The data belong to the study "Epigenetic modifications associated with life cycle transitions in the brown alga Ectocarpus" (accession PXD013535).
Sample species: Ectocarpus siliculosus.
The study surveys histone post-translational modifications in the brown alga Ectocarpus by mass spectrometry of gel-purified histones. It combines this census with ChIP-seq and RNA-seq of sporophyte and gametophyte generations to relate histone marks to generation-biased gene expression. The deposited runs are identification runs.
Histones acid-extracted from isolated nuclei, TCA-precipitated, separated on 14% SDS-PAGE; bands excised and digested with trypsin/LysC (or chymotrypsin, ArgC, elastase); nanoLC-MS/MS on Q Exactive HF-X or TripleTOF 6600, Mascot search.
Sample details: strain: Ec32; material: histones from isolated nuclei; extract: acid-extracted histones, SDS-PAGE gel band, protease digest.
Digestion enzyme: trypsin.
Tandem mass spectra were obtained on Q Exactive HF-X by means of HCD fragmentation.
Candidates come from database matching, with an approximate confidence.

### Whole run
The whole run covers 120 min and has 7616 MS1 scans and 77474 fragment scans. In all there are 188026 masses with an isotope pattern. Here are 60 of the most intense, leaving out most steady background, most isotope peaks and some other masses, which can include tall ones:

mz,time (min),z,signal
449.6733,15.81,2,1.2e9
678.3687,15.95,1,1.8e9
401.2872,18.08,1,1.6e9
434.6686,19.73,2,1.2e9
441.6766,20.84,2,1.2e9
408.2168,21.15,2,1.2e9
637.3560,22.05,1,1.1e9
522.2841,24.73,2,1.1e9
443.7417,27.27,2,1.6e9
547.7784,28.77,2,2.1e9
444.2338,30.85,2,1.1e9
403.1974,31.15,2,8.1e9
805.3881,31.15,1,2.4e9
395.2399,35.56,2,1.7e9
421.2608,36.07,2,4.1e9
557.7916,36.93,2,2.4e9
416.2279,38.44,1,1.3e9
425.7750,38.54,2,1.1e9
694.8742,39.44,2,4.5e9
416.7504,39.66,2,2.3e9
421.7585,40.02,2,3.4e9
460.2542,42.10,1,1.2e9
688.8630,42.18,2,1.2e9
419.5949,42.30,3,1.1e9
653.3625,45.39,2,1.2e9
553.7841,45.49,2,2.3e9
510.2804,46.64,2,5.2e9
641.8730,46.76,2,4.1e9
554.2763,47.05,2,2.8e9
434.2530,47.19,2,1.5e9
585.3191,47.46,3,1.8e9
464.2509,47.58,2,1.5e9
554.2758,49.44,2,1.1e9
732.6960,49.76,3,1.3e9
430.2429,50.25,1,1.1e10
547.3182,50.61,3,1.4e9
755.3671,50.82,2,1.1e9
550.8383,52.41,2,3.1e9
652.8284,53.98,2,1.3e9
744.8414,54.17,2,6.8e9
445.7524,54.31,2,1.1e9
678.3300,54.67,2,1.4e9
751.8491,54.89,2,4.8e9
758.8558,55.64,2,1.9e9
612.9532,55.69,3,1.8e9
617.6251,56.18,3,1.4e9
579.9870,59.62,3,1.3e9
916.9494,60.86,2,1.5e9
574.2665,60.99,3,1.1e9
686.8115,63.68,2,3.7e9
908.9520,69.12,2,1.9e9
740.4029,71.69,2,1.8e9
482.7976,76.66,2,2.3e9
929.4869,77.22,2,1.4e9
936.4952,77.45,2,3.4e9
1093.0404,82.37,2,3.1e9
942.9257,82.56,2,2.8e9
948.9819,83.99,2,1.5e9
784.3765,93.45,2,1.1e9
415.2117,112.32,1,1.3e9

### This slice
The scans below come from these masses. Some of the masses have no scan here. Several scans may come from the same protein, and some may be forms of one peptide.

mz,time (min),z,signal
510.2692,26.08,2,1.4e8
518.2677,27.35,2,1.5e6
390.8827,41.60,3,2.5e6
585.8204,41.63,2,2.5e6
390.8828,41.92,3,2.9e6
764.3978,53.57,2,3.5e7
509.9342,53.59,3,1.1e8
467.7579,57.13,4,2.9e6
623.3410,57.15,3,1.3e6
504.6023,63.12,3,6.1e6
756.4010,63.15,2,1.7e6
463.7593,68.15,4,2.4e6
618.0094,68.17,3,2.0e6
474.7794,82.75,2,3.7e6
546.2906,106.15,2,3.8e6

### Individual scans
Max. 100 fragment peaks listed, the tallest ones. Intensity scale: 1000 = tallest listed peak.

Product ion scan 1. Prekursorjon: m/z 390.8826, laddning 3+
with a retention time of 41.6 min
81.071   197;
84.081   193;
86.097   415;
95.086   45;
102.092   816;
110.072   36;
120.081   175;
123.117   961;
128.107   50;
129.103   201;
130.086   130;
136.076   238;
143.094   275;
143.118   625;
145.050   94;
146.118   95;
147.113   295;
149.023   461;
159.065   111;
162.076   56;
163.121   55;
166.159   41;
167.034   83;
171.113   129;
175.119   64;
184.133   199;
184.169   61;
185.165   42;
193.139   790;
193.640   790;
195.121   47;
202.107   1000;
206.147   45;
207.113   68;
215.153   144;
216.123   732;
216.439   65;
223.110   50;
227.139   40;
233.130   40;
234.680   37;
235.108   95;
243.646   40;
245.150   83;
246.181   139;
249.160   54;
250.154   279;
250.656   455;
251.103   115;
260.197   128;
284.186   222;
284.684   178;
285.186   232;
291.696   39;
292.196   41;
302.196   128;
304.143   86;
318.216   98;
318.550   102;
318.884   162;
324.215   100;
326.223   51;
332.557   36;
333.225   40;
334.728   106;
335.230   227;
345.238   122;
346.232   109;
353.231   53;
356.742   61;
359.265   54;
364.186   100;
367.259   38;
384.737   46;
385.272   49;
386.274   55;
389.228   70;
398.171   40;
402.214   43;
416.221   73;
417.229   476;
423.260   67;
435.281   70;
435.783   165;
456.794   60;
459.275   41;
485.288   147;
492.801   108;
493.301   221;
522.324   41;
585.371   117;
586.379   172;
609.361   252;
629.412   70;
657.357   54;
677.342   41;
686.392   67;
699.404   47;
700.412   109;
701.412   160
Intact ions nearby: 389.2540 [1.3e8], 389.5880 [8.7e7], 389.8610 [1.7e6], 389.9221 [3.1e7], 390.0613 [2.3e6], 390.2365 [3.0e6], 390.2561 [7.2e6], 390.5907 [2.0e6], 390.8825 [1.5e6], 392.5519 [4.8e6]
Candidate peptides:
- M[Oxidation]RIPYAYLK (confidence 90%)
Protein: Ribulose bisphosphate carboxylase large chain (rbcL, D1J7D6)
Ions assigned:
84.081,K-NH3 immonium
86.097,L/I immonium
129.103,y1-H2O
130.086,y1-NH3
136.076,Y immonium
147.113,y1
260.197,y2
304.143,b2
353.231,b3-CH4SO
389.228,a3
417.229,b3
423.260,y3
657.357,y5
677.342,b5

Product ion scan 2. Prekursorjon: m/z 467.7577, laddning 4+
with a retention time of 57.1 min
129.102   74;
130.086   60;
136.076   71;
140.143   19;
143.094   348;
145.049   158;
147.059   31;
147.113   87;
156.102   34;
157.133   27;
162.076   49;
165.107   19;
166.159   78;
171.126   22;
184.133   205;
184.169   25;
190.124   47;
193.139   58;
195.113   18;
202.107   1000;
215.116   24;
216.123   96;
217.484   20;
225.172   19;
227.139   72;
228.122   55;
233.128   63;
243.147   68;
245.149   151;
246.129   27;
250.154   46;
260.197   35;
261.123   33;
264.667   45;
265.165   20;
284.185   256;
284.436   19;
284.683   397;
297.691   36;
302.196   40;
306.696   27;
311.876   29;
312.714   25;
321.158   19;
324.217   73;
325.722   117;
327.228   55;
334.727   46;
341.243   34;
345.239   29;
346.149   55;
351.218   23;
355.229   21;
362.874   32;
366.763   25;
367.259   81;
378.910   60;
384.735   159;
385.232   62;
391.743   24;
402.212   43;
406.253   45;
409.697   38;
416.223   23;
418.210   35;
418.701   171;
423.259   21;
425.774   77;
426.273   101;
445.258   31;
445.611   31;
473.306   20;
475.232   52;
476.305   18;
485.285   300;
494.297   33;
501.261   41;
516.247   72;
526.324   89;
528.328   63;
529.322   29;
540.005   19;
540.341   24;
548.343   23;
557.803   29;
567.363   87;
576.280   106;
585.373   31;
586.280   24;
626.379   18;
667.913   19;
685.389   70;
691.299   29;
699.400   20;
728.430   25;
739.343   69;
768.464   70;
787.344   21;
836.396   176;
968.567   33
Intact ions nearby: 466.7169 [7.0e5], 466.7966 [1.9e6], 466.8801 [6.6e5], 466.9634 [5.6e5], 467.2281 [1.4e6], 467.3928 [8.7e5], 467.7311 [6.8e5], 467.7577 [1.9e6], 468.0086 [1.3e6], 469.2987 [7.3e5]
Relative to scan 1, this peptide measures about 697.38 Da heavier. Shared peaks include scan 1's y1, y2 and y3.
Candidate peptides:
- ALRLEDM[Oxidation]RIPYAYLK (confidence 90%)
Protein: Ribulose bisphosphate carboxylase large chain (rbcL, D1J7D6)
Ions assigned:
129.102,y1-H2O
130.086,y1-NH3
136.076,Y immonium
147.113,y1
157.133,a2
260.197,y2
423.259,y3
494.297,y4
501.261,b8++
557.803,b9++

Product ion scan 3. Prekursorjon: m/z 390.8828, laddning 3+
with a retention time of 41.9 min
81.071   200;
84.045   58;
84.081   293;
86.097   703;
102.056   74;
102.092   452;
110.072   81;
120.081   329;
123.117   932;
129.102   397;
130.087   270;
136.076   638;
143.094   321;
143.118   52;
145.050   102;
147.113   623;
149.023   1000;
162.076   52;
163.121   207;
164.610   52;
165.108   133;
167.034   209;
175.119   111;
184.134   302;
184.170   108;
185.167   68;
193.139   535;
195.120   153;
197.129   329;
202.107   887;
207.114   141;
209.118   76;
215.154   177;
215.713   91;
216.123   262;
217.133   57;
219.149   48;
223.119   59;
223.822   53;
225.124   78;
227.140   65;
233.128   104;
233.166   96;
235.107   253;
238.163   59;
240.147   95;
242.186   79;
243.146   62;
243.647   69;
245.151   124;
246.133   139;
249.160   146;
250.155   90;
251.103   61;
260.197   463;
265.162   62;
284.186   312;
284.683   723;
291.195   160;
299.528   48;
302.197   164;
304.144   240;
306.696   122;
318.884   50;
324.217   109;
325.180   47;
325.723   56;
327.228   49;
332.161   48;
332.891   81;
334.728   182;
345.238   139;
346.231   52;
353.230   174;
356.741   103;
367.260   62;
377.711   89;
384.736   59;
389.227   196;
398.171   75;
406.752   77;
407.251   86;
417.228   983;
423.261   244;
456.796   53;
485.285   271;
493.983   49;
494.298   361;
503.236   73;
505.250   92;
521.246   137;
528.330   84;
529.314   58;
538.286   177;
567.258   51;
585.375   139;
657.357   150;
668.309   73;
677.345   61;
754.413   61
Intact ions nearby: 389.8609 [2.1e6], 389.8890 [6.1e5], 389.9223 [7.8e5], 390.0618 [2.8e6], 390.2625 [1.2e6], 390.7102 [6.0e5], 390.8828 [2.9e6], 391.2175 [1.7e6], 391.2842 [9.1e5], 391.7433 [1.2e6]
The same precursor as scan 1 and at about the same time. The peaks in common include scan 1's b2, b3, b5, y1, y2, y3 and y5.
Candidate peptides:
- M[Oxidation]RIPYAYLK (confidence 99%)
Protein: Ribulose bisphosphate carboxylase large chain (rbcL, D1J7D6)
Ions assigned:
84.081,K-NH3 immonium
86.097,L/I immonium
129.102,y1-H2O
130.087,y1-NH3
136.076,Y immonium
147.113,y1
209.118,b3++
240.147,b2-CH4SO
242.186,y2-H2O
260.197,y2
304.144,b2
332.161,int. PYA
353.230,b3-CH4SO
377.711,y6++
398.171,int. YAY
417.228,b3
423.261,y3
494.298,y4
657.357,y5
677.345,b5
754.413,y6

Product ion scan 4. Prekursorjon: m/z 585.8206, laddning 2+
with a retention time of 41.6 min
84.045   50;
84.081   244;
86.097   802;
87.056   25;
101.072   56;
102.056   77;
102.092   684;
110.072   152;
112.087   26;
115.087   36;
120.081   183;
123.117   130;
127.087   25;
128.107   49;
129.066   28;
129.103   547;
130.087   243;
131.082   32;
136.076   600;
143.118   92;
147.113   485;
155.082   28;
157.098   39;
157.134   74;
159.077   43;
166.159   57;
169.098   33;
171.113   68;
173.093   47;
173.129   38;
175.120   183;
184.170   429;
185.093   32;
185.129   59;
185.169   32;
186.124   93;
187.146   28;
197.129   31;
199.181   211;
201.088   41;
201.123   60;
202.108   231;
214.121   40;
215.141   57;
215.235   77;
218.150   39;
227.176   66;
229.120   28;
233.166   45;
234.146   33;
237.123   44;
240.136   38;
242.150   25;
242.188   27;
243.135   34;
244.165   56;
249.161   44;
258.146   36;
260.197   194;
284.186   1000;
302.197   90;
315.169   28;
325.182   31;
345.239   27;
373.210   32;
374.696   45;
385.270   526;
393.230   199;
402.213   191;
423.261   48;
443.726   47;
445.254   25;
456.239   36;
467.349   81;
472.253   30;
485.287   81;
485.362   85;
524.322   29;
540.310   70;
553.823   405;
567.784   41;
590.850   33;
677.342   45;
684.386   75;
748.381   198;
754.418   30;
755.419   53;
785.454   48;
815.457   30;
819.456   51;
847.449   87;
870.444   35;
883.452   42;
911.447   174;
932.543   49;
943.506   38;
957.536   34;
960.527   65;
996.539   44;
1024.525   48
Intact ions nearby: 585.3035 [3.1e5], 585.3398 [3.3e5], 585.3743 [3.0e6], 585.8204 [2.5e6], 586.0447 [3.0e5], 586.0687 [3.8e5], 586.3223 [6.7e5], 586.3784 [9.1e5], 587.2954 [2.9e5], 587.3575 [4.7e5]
Same neutral mass as scan 3, in a different charge state and at about the same time. The peaks in common include that scan's b5, y1, y2, y3 and y6.
Candidate peptides:
- M[Oxidation]RIPYAYLK (confidence 98%)
Protein: Ribulose bisphosphate carboxylase large chain (rbcL, D1J7D6)
Ions assigned:
84.081,K-NH3 immonium
86.097,L/I immonium
112.087,R-NH3 immonium
129.103,y1-H2O
130.087,y1-NH3
136.076,Y immonium
147.113,y1
242.188,y2-H2O
260.197,y2
374.696,b6++
423.261,y3
553.823,parent-CH4SO++
677.342,b5
684.386,b6-CH4SO
748.381,b6
754.418,y6
847.449,b7-CH4SO
883.452,a7
911.447,b7
960.527,b8-CH4SO
996.539,a8
1024.525,b8

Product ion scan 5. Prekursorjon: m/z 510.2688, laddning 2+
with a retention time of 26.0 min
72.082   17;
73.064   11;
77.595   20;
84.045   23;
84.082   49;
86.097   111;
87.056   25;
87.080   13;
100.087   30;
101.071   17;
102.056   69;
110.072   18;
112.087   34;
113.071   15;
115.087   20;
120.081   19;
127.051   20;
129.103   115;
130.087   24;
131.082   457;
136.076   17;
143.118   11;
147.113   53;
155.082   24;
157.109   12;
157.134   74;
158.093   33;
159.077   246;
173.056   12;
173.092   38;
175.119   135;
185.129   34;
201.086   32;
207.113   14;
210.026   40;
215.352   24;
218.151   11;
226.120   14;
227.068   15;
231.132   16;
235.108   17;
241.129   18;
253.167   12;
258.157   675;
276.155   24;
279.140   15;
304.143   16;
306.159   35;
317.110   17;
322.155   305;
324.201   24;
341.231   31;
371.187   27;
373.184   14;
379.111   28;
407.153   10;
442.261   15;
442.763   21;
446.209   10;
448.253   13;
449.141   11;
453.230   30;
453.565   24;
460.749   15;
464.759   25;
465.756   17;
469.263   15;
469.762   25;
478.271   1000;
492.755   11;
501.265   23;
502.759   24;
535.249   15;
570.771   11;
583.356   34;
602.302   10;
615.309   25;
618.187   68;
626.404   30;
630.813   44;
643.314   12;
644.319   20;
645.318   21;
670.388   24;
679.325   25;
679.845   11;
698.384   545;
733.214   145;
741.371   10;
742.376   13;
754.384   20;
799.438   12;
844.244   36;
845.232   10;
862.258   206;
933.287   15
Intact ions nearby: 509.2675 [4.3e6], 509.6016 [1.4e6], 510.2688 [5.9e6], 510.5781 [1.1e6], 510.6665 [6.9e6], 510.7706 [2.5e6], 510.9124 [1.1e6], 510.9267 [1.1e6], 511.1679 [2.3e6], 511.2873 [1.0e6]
Candidate peptides:
- ALRLEDM[Oxidation]R (confidence 99%)
Protein: Ribulose bisphosphate carboxylase large chain (rbcL, D1J7D6)
Ions assigned:
84.045,E-H2O immonium
86.097,L/I immonium
102.056,E immonium
112.087,R-NH3 immonium
157.109,y1-H2O
157.134,a2
158.093,y1-NH3
175.119,y1
185.129,b2
258.157,y2-CH4SO
304.143,y2-H2O
322.155,y2
324.201,b3-NH3
341.231,b3
373.184,y3-CH4SO
478.271,parent-CH4SO++
501.265,parent-H2O++
583.356,b5
615.309,y5-CH4SO
670.388,a6
698.384,b6

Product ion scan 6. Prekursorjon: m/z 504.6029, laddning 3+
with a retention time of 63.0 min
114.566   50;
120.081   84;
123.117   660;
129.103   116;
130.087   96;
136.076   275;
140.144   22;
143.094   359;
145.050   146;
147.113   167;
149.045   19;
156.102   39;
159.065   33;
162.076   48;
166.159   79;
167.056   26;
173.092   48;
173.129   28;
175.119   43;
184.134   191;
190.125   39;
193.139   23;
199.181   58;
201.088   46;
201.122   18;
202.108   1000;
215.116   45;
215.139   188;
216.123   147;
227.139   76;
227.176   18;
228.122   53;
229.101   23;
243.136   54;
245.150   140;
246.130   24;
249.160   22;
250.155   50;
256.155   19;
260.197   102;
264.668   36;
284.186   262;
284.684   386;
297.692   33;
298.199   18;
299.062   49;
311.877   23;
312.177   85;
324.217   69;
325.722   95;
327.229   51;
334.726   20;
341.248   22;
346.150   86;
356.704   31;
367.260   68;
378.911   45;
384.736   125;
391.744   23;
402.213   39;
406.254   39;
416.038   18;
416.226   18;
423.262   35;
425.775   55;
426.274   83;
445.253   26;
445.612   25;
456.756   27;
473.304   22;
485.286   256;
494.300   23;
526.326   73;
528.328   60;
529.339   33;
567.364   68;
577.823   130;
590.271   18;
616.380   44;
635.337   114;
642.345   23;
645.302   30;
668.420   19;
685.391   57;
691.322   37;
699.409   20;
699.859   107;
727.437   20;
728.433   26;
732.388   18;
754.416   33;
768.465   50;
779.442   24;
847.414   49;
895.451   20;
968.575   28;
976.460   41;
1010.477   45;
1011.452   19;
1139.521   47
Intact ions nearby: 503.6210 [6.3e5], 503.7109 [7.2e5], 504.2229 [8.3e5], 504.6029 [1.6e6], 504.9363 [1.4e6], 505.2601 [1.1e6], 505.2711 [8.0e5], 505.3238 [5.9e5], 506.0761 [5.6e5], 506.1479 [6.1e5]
Against scan 4, the neutral mass is about 341.16 Da heavier. Shared peaks include that scan's y1, y2, y3 and y6.
Candidate peptides:
- LEDMRIPYAYLK (confidence 99%)
Protein: Ribulose bisphosphate carboxylase large chain (rbcL, D1J7D6)
Ions assigned:
129.103,y1-H2O
130.087,y1-NH3
136.076,Y immonium
147.113,y1
215.139,a2
243.136,b2
260.197,y2
423.262,y3
494.300,y4
577.823,y9++
635.337,y10++
645.302,b5
699.859,y11++
754.416,y6

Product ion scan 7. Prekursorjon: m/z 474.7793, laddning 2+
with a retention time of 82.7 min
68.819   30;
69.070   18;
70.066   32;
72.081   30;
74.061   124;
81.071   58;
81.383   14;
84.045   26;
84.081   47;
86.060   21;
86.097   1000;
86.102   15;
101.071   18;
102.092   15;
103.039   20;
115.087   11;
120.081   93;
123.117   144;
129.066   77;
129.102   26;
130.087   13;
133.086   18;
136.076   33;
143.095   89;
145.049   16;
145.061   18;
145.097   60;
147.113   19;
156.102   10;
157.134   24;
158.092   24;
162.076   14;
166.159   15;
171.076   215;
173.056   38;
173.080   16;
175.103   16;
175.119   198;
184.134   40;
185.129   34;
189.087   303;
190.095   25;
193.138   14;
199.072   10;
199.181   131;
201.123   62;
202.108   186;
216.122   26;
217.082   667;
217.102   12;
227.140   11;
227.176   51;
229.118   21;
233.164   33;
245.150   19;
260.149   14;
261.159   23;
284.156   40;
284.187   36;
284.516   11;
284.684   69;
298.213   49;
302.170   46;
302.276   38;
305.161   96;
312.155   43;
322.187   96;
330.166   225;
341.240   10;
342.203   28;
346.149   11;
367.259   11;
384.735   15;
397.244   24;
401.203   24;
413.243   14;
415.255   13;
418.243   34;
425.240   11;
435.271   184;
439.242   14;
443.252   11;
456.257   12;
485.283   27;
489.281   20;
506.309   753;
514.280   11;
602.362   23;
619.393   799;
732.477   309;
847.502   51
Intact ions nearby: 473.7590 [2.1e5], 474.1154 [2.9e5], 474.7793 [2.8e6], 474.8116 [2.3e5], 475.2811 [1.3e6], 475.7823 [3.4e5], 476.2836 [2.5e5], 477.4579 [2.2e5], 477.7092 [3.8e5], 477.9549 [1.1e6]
Candidate peptides:
- TDILALFR (confidence 99%)
Protein: Ribulose bisphosphate carboxylase large chain (rbcL, D1J7D6)
Ions assigned:
74.061,a1
86.097,L/I immonium
120.081,F immonium
157.134,int. LA-CO
158.092,y1-NH3
175.119,y1
185.129,int. LA
189.087,a2
199.072,b2-H2O
199.181,int. IL-CO
201.123,int. DI-CO
217.082,b2
227.176,int. IL
229.118,int. DI
233.164,int. LF-CO
261.159,int. LF
298.213,int. ILA
302.170,a3
305.161,y2-NH3
312.155,b3-H2O
322.187,y2
330.166,b3
342.203,int. DIL
413.243,int. DILA
415.255,a4
418.243,y3-NH3
425.240,b4-H2O
435.271,y3
443.252,b4
489.281,y4-NH3
506.309,y4
602.362,y5-NH3
619.393,y5
732.477,y6
847.502,y7

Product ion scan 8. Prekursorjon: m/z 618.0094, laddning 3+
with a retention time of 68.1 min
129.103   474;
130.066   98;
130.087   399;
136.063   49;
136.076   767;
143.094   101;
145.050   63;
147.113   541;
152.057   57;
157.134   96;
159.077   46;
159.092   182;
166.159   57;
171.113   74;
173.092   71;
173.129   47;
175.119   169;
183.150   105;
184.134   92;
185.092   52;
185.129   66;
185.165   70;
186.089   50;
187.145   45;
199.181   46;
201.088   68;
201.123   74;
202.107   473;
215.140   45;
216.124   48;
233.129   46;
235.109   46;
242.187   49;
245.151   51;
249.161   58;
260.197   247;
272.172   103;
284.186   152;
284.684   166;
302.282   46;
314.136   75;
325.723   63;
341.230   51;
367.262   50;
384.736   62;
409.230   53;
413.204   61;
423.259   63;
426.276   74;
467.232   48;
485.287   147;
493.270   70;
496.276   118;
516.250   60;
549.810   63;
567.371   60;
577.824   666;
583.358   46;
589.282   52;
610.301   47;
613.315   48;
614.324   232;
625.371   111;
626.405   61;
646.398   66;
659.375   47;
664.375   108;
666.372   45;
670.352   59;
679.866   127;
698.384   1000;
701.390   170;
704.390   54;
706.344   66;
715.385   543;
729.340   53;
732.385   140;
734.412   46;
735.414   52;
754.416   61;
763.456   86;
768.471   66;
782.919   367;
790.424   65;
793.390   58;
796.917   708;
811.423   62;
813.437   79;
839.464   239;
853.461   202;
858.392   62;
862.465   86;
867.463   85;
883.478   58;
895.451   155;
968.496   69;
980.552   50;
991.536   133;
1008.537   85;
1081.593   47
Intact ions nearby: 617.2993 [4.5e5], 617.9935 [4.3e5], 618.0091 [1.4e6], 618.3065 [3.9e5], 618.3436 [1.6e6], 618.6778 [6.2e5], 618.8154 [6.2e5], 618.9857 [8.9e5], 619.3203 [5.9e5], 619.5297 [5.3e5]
Compared with scan 2, the neutral mass is about 16.00 Da lighter. Recurring here: that scan's y1, y2 and y3. Shifted by that mass, divided by the ion's charge: that scan's b8++ to 493.270, b9++ to 549.810.
Candidate peptides:
- ALRLEDMRIPYAYLK (confidence 99%)
Protein: Ribulose bisphosphate carboxylase large chain (rbcL, D1J7D6)
Ions assigned:
129.103,y1-H2O
130.087,y1-NH3
136.076,Y immonium
147.113,y1
157.134,a2
185.129,b2
235.109,int. YA
242.187,y2-H2O
260.197,y2
341.230,b3
423.259,y3
493.270,b8++
549.810,b9++
577.824,y9++
583.358,b5
679.866,b11++
698.384,b6
715.385,b12++
754.416,y6
796.917,b13++
853.461,b14++
968.496,b8-NH3
1081.593,b9-NH3

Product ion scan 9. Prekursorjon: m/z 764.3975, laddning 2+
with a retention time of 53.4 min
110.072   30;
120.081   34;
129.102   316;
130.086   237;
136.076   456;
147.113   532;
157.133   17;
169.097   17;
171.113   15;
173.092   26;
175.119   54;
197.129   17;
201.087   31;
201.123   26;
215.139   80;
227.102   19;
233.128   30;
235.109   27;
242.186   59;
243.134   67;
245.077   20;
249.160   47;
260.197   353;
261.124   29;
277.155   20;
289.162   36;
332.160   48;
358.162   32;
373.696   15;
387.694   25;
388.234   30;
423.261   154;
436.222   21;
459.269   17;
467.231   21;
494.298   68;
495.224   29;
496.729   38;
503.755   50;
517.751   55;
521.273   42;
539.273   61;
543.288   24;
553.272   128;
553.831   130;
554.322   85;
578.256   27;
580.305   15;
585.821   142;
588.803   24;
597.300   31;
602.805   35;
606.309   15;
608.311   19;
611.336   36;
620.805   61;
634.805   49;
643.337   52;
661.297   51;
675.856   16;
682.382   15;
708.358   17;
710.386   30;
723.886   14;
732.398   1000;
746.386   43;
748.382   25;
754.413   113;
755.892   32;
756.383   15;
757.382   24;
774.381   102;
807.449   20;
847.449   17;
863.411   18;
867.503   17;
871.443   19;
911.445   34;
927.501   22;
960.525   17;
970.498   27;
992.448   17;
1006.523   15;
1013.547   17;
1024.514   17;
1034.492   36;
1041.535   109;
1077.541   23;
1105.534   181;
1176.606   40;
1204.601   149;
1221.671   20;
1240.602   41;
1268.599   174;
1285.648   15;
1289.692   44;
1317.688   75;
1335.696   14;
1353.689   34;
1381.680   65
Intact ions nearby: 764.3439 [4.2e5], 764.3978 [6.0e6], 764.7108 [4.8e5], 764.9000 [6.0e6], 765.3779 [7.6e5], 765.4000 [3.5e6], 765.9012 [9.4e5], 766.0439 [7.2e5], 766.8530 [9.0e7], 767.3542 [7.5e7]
Against scan 6, this peptide measures about 15.99 Da heavier. The peaks in common include that scan's b2, y1, y2, y3, y4 and y6. Shifted by that mass, divided by the ion's charge: that scan's b5 to 661.297, y9++ to 585.821, y10++ to 643.337.
Candidate peptides:
- LEDM[Oxidation]RIPYAYLK (confidence 99%)
Protein: Ribulose bisphosphate carboxylase large chain (rbcL, D1J7D6)
Ions assigned:
129.102,y1-H2O
130.086,y1-NH3
136.076,Y immonium
147.113,y1
215.139,a2
233.128,int. PY-CO
235.109,int. YA
242.186,y2-H2O
243.134,b2
245.077,int. ED
249.160,int. YL-CO
260.197,y2
261.124,int. PY
277.155,int. YL
332.160,int. PYA
358.162,b3
387.694,b6++
423.261,y3
436.222,b7++
494.298,y4
495.224,int. PYAY
517.751,b8++
553.272,b9++
585.821,y9++
597.300,b5-CH4SO
608.311,int. PYAYL
611.336,y10-CH4SO++
634.805,b10++
643.337,y10++
661.297,b5
710.386,b6-CH4SO
732.398,parent-CH4SO++
746.386,a6
754.413,y6
755.892,parent-NH3++
774.381,b6
867.503,y7
871.443,b7
970.498,b8-CH4SO
1034.492,b8
1041.535,b9-CH4SO
1077.541,a9
1105.534,b9
1204.601,b10-CH4SO
1221.671,y10-CH4SO
1240.602,a10
1268.599,b10
1317.688,b11-CH4SO
1353.689,a11
1381.680,b11

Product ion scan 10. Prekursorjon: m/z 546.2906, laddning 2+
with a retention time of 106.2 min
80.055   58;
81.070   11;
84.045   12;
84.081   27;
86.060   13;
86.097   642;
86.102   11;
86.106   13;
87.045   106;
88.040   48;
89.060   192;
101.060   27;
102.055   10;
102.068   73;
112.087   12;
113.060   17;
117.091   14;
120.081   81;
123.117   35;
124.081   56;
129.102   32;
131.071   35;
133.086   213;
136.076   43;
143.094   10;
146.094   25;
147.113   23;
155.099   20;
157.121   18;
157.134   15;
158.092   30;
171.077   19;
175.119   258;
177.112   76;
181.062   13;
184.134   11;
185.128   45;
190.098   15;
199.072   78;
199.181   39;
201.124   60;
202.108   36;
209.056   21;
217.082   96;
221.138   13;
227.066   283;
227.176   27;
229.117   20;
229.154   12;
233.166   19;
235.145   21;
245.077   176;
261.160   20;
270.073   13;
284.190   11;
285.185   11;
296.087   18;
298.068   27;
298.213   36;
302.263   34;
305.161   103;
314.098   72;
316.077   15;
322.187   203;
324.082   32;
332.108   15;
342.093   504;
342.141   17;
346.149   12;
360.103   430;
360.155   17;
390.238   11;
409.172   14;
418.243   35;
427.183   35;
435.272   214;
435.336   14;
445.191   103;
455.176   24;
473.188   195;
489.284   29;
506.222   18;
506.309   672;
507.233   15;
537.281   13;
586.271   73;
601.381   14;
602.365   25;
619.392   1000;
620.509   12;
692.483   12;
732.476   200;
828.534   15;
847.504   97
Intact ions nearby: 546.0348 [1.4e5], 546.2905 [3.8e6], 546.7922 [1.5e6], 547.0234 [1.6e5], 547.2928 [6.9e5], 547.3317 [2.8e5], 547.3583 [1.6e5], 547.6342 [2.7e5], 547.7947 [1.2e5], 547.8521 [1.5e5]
Compared with scan 7, the neutral mass is about 143.02 Da heavier. Shared peaks include that scan's y1, y2, y3, y4, y5, y6 and y7. Shifted by that mass: that scan's b2 to 360.103 (b3 here), b3 to 473.188 (b4 here), b4 to 586.271 (b5 here).
Candidate peptides:
- [Formyl]-DTDILALFR (confidence 90%)
Protein: Ribulose bisphosphate carboxylase large chain (rbcL, D1J7D6)
Ions assigned:
86.097,L/I immonium
88.040,D immonium
112.087,R-NH3 immonium
120.081,F immonium
157.134,int. LA-CO
158.092,y1-NH3
175.119,y1
185.128,int. LA
199.181,int. IL-CO
201.124,int. DI-CO
217.082,a2
227.066,b2-H2O
227.176,int. IL
229.117,int. DI
233.166,int. LF-CO
245.077,b2
261.160,int. LF
298.213,int. ILA
305.161,y2-NH3
322.187,y2
332.108,a3
342.093,b3-H2O
360.103,b3
418.243,y3-NH3
435.272,y3
445.191,a4
455.176,b4-H2O
473.188,b4
489.284,y4-NH3
506.309,y4
537.281,parent-H2O++
586.271,b5
602.365,y5-NH3
619.392,y5
732.476,y6
847.504,y7

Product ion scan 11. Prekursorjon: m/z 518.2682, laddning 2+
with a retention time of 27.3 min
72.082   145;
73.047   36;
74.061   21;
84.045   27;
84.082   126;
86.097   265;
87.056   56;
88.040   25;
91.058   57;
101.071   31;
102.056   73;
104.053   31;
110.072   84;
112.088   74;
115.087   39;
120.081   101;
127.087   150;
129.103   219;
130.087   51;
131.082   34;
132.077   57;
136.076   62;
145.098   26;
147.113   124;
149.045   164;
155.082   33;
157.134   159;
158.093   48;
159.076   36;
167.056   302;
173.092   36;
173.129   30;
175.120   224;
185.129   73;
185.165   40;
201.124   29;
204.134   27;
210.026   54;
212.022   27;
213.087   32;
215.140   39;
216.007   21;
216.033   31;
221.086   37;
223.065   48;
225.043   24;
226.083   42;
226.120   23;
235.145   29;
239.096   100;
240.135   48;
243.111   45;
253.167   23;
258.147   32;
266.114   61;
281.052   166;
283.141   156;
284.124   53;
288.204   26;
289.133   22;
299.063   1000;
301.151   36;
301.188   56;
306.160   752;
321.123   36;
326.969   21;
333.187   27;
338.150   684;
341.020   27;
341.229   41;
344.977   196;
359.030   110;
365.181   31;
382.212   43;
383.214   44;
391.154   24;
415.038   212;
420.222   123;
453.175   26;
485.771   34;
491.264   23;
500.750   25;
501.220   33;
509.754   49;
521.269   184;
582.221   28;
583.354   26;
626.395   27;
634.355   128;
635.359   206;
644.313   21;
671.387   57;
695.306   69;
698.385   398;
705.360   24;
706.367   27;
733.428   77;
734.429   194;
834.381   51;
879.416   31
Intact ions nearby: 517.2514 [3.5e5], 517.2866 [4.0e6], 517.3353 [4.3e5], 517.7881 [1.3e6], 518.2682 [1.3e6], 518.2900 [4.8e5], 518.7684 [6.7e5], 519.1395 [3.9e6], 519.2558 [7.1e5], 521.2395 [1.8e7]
Against scan 5, the neutral mass is about 16.00 Da heavier. The peaks in common include scan 5's b2, b3, b5, b6 and y1. Moved by the same mass: that scan's y2 to 338.150.
Candidate peptides:
- ALRLEDM[Dioxidation]R (confidence 90%)
Protein: Ribulose bisphosphate carboxylase large chain (rbcL, D1J7D6)
Ions assigned:
84.045,E-H2O immonium
86.097,L/I immonium
88.040,D immonium
102.056,E immonium
104.053,M immonium
112.088,R-NH3 immonium
157.134,a2
158.093,y1-NH3
175.120,y1
185.129,b2
321.123,y2-NH3
338.150,y2
341.229,b3
453.175,y3
509.754,parent-NH3++
582.221,y4
583.354,b5
695.306,y5
698.385,b6
834.381,y6-NH3

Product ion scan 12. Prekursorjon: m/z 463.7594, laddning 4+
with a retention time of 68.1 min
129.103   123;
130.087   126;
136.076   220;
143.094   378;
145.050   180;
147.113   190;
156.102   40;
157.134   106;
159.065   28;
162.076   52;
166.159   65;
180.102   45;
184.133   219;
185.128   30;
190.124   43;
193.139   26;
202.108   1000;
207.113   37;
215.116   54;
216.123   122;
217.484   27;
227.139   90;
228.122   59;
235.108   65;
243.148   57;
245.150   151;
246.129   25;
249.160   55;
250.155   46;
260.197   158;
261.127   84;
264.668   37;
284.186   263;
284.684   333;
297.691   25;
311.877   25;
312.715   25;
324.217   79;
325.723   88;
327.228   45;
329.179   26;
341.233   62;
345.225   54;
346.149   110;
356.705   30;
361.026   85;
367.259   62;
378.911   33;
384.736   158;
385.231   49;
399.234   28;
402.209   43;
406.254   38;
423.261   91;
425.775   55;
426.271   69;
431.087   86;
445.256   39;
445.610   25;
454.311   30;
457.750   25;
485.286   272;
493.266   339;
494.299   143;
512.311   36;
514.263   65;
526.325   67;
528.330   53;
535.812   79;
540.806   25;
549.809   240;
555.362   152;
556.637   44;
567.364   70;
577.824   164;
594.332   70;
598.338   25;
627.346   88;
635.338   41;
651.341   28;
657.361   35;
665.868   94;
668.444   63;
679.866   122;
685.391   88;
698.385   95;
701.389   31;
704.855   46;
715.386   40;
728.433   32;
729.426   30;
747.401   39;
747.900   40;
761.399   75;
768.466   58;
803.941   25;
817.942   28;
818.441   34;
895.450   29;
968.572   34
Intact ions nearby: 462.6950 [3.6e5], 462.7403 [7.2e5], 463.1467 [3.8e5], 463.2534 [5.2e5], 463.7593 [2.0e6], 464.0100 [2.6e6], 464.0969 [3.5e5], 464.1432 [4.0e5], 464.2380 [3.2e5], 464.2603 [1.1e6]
Same neutral mass as scan 8, at another charge and at about the same time. Recurring here: that scan's b8++, b9++, b11++, b12++, y1, y2, y3 and y9++.
Candidate peptides:
- ALRLEDMRIPYAYLK (confidence 99%)
Protein: Ribulose bisphosphate carboxylase large chain (rbcL, D1J7D6)
Ions assigned:
129.103,y1-H2O
130.087,y1-NH3
136.076,Y immonium
147.113,y1
157.134,a2
185.128,b2
260.197,y2
341.233,b3
399.234,int. RLE
423.261,y3
454.311,b4
493.266,b8++
494.299,y4
514.263,int. RLED
540.806,b9-H2O++
549.809,b9++
556.637,y13+++
577.824,y9++
594.332,y14+++
598.338,b10++
635.338,y10++
657.361,y5
679.866,b11++
698.385,b6
715.386,b12++
747.401,y12-H2O++
747.900,y12-H2O++ iso1

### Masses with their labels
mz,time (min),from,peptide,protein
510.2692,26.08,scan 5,ALRLEDM[Oxidation]R,rbcL
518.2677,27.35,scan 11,ALRLEDM[Dioxidation]R,rbcL
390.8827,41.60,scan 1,M[Oxidation]RIPYAYLK,rbcL
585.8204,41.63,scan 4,M[Oxidation]RIPYAYLK,rbcL
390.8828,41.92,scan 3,M[Oxidation]RIPYAYLK,rbcL
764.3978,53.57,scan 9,LEDM[Oxidation]RIPYAYLK,rbcL
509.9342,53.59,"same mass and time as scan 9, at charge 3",LEDM[Oxidation]RIPYAYLK,rbcL
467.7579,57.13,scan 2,ALRLEDM[Oxidation]RIPYAYLK,rbcL
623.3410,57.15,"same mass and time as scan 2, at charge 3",ALRLEDM[Oxidation]RIPYAYLK,rbcL
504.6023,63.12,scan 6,LEDMRIPYAYLK,rbcL
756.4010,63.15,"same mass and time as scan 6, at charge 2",LEDMRIPYAYLK,rbcL
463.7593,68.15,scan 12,ALRLEDMRIPYAYLK,rbcL
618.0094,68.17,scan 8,ALRLEDMRIPYAYLK,rbcL
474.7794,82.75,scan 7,TDILALFR,rbcL
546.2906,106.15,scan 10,[Formyl]-DTDILALFR,rbcL

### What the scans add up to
- Scans 1, 2, 3, 4, 5, 6, 7, 8, 9, 10, 11 and 12: 6 peptides of Ribulose bisphosphate carboxylase large chain (rbcL, D1J7D6). These scans cover residues 37-45 and 136-150 of its 488 residues.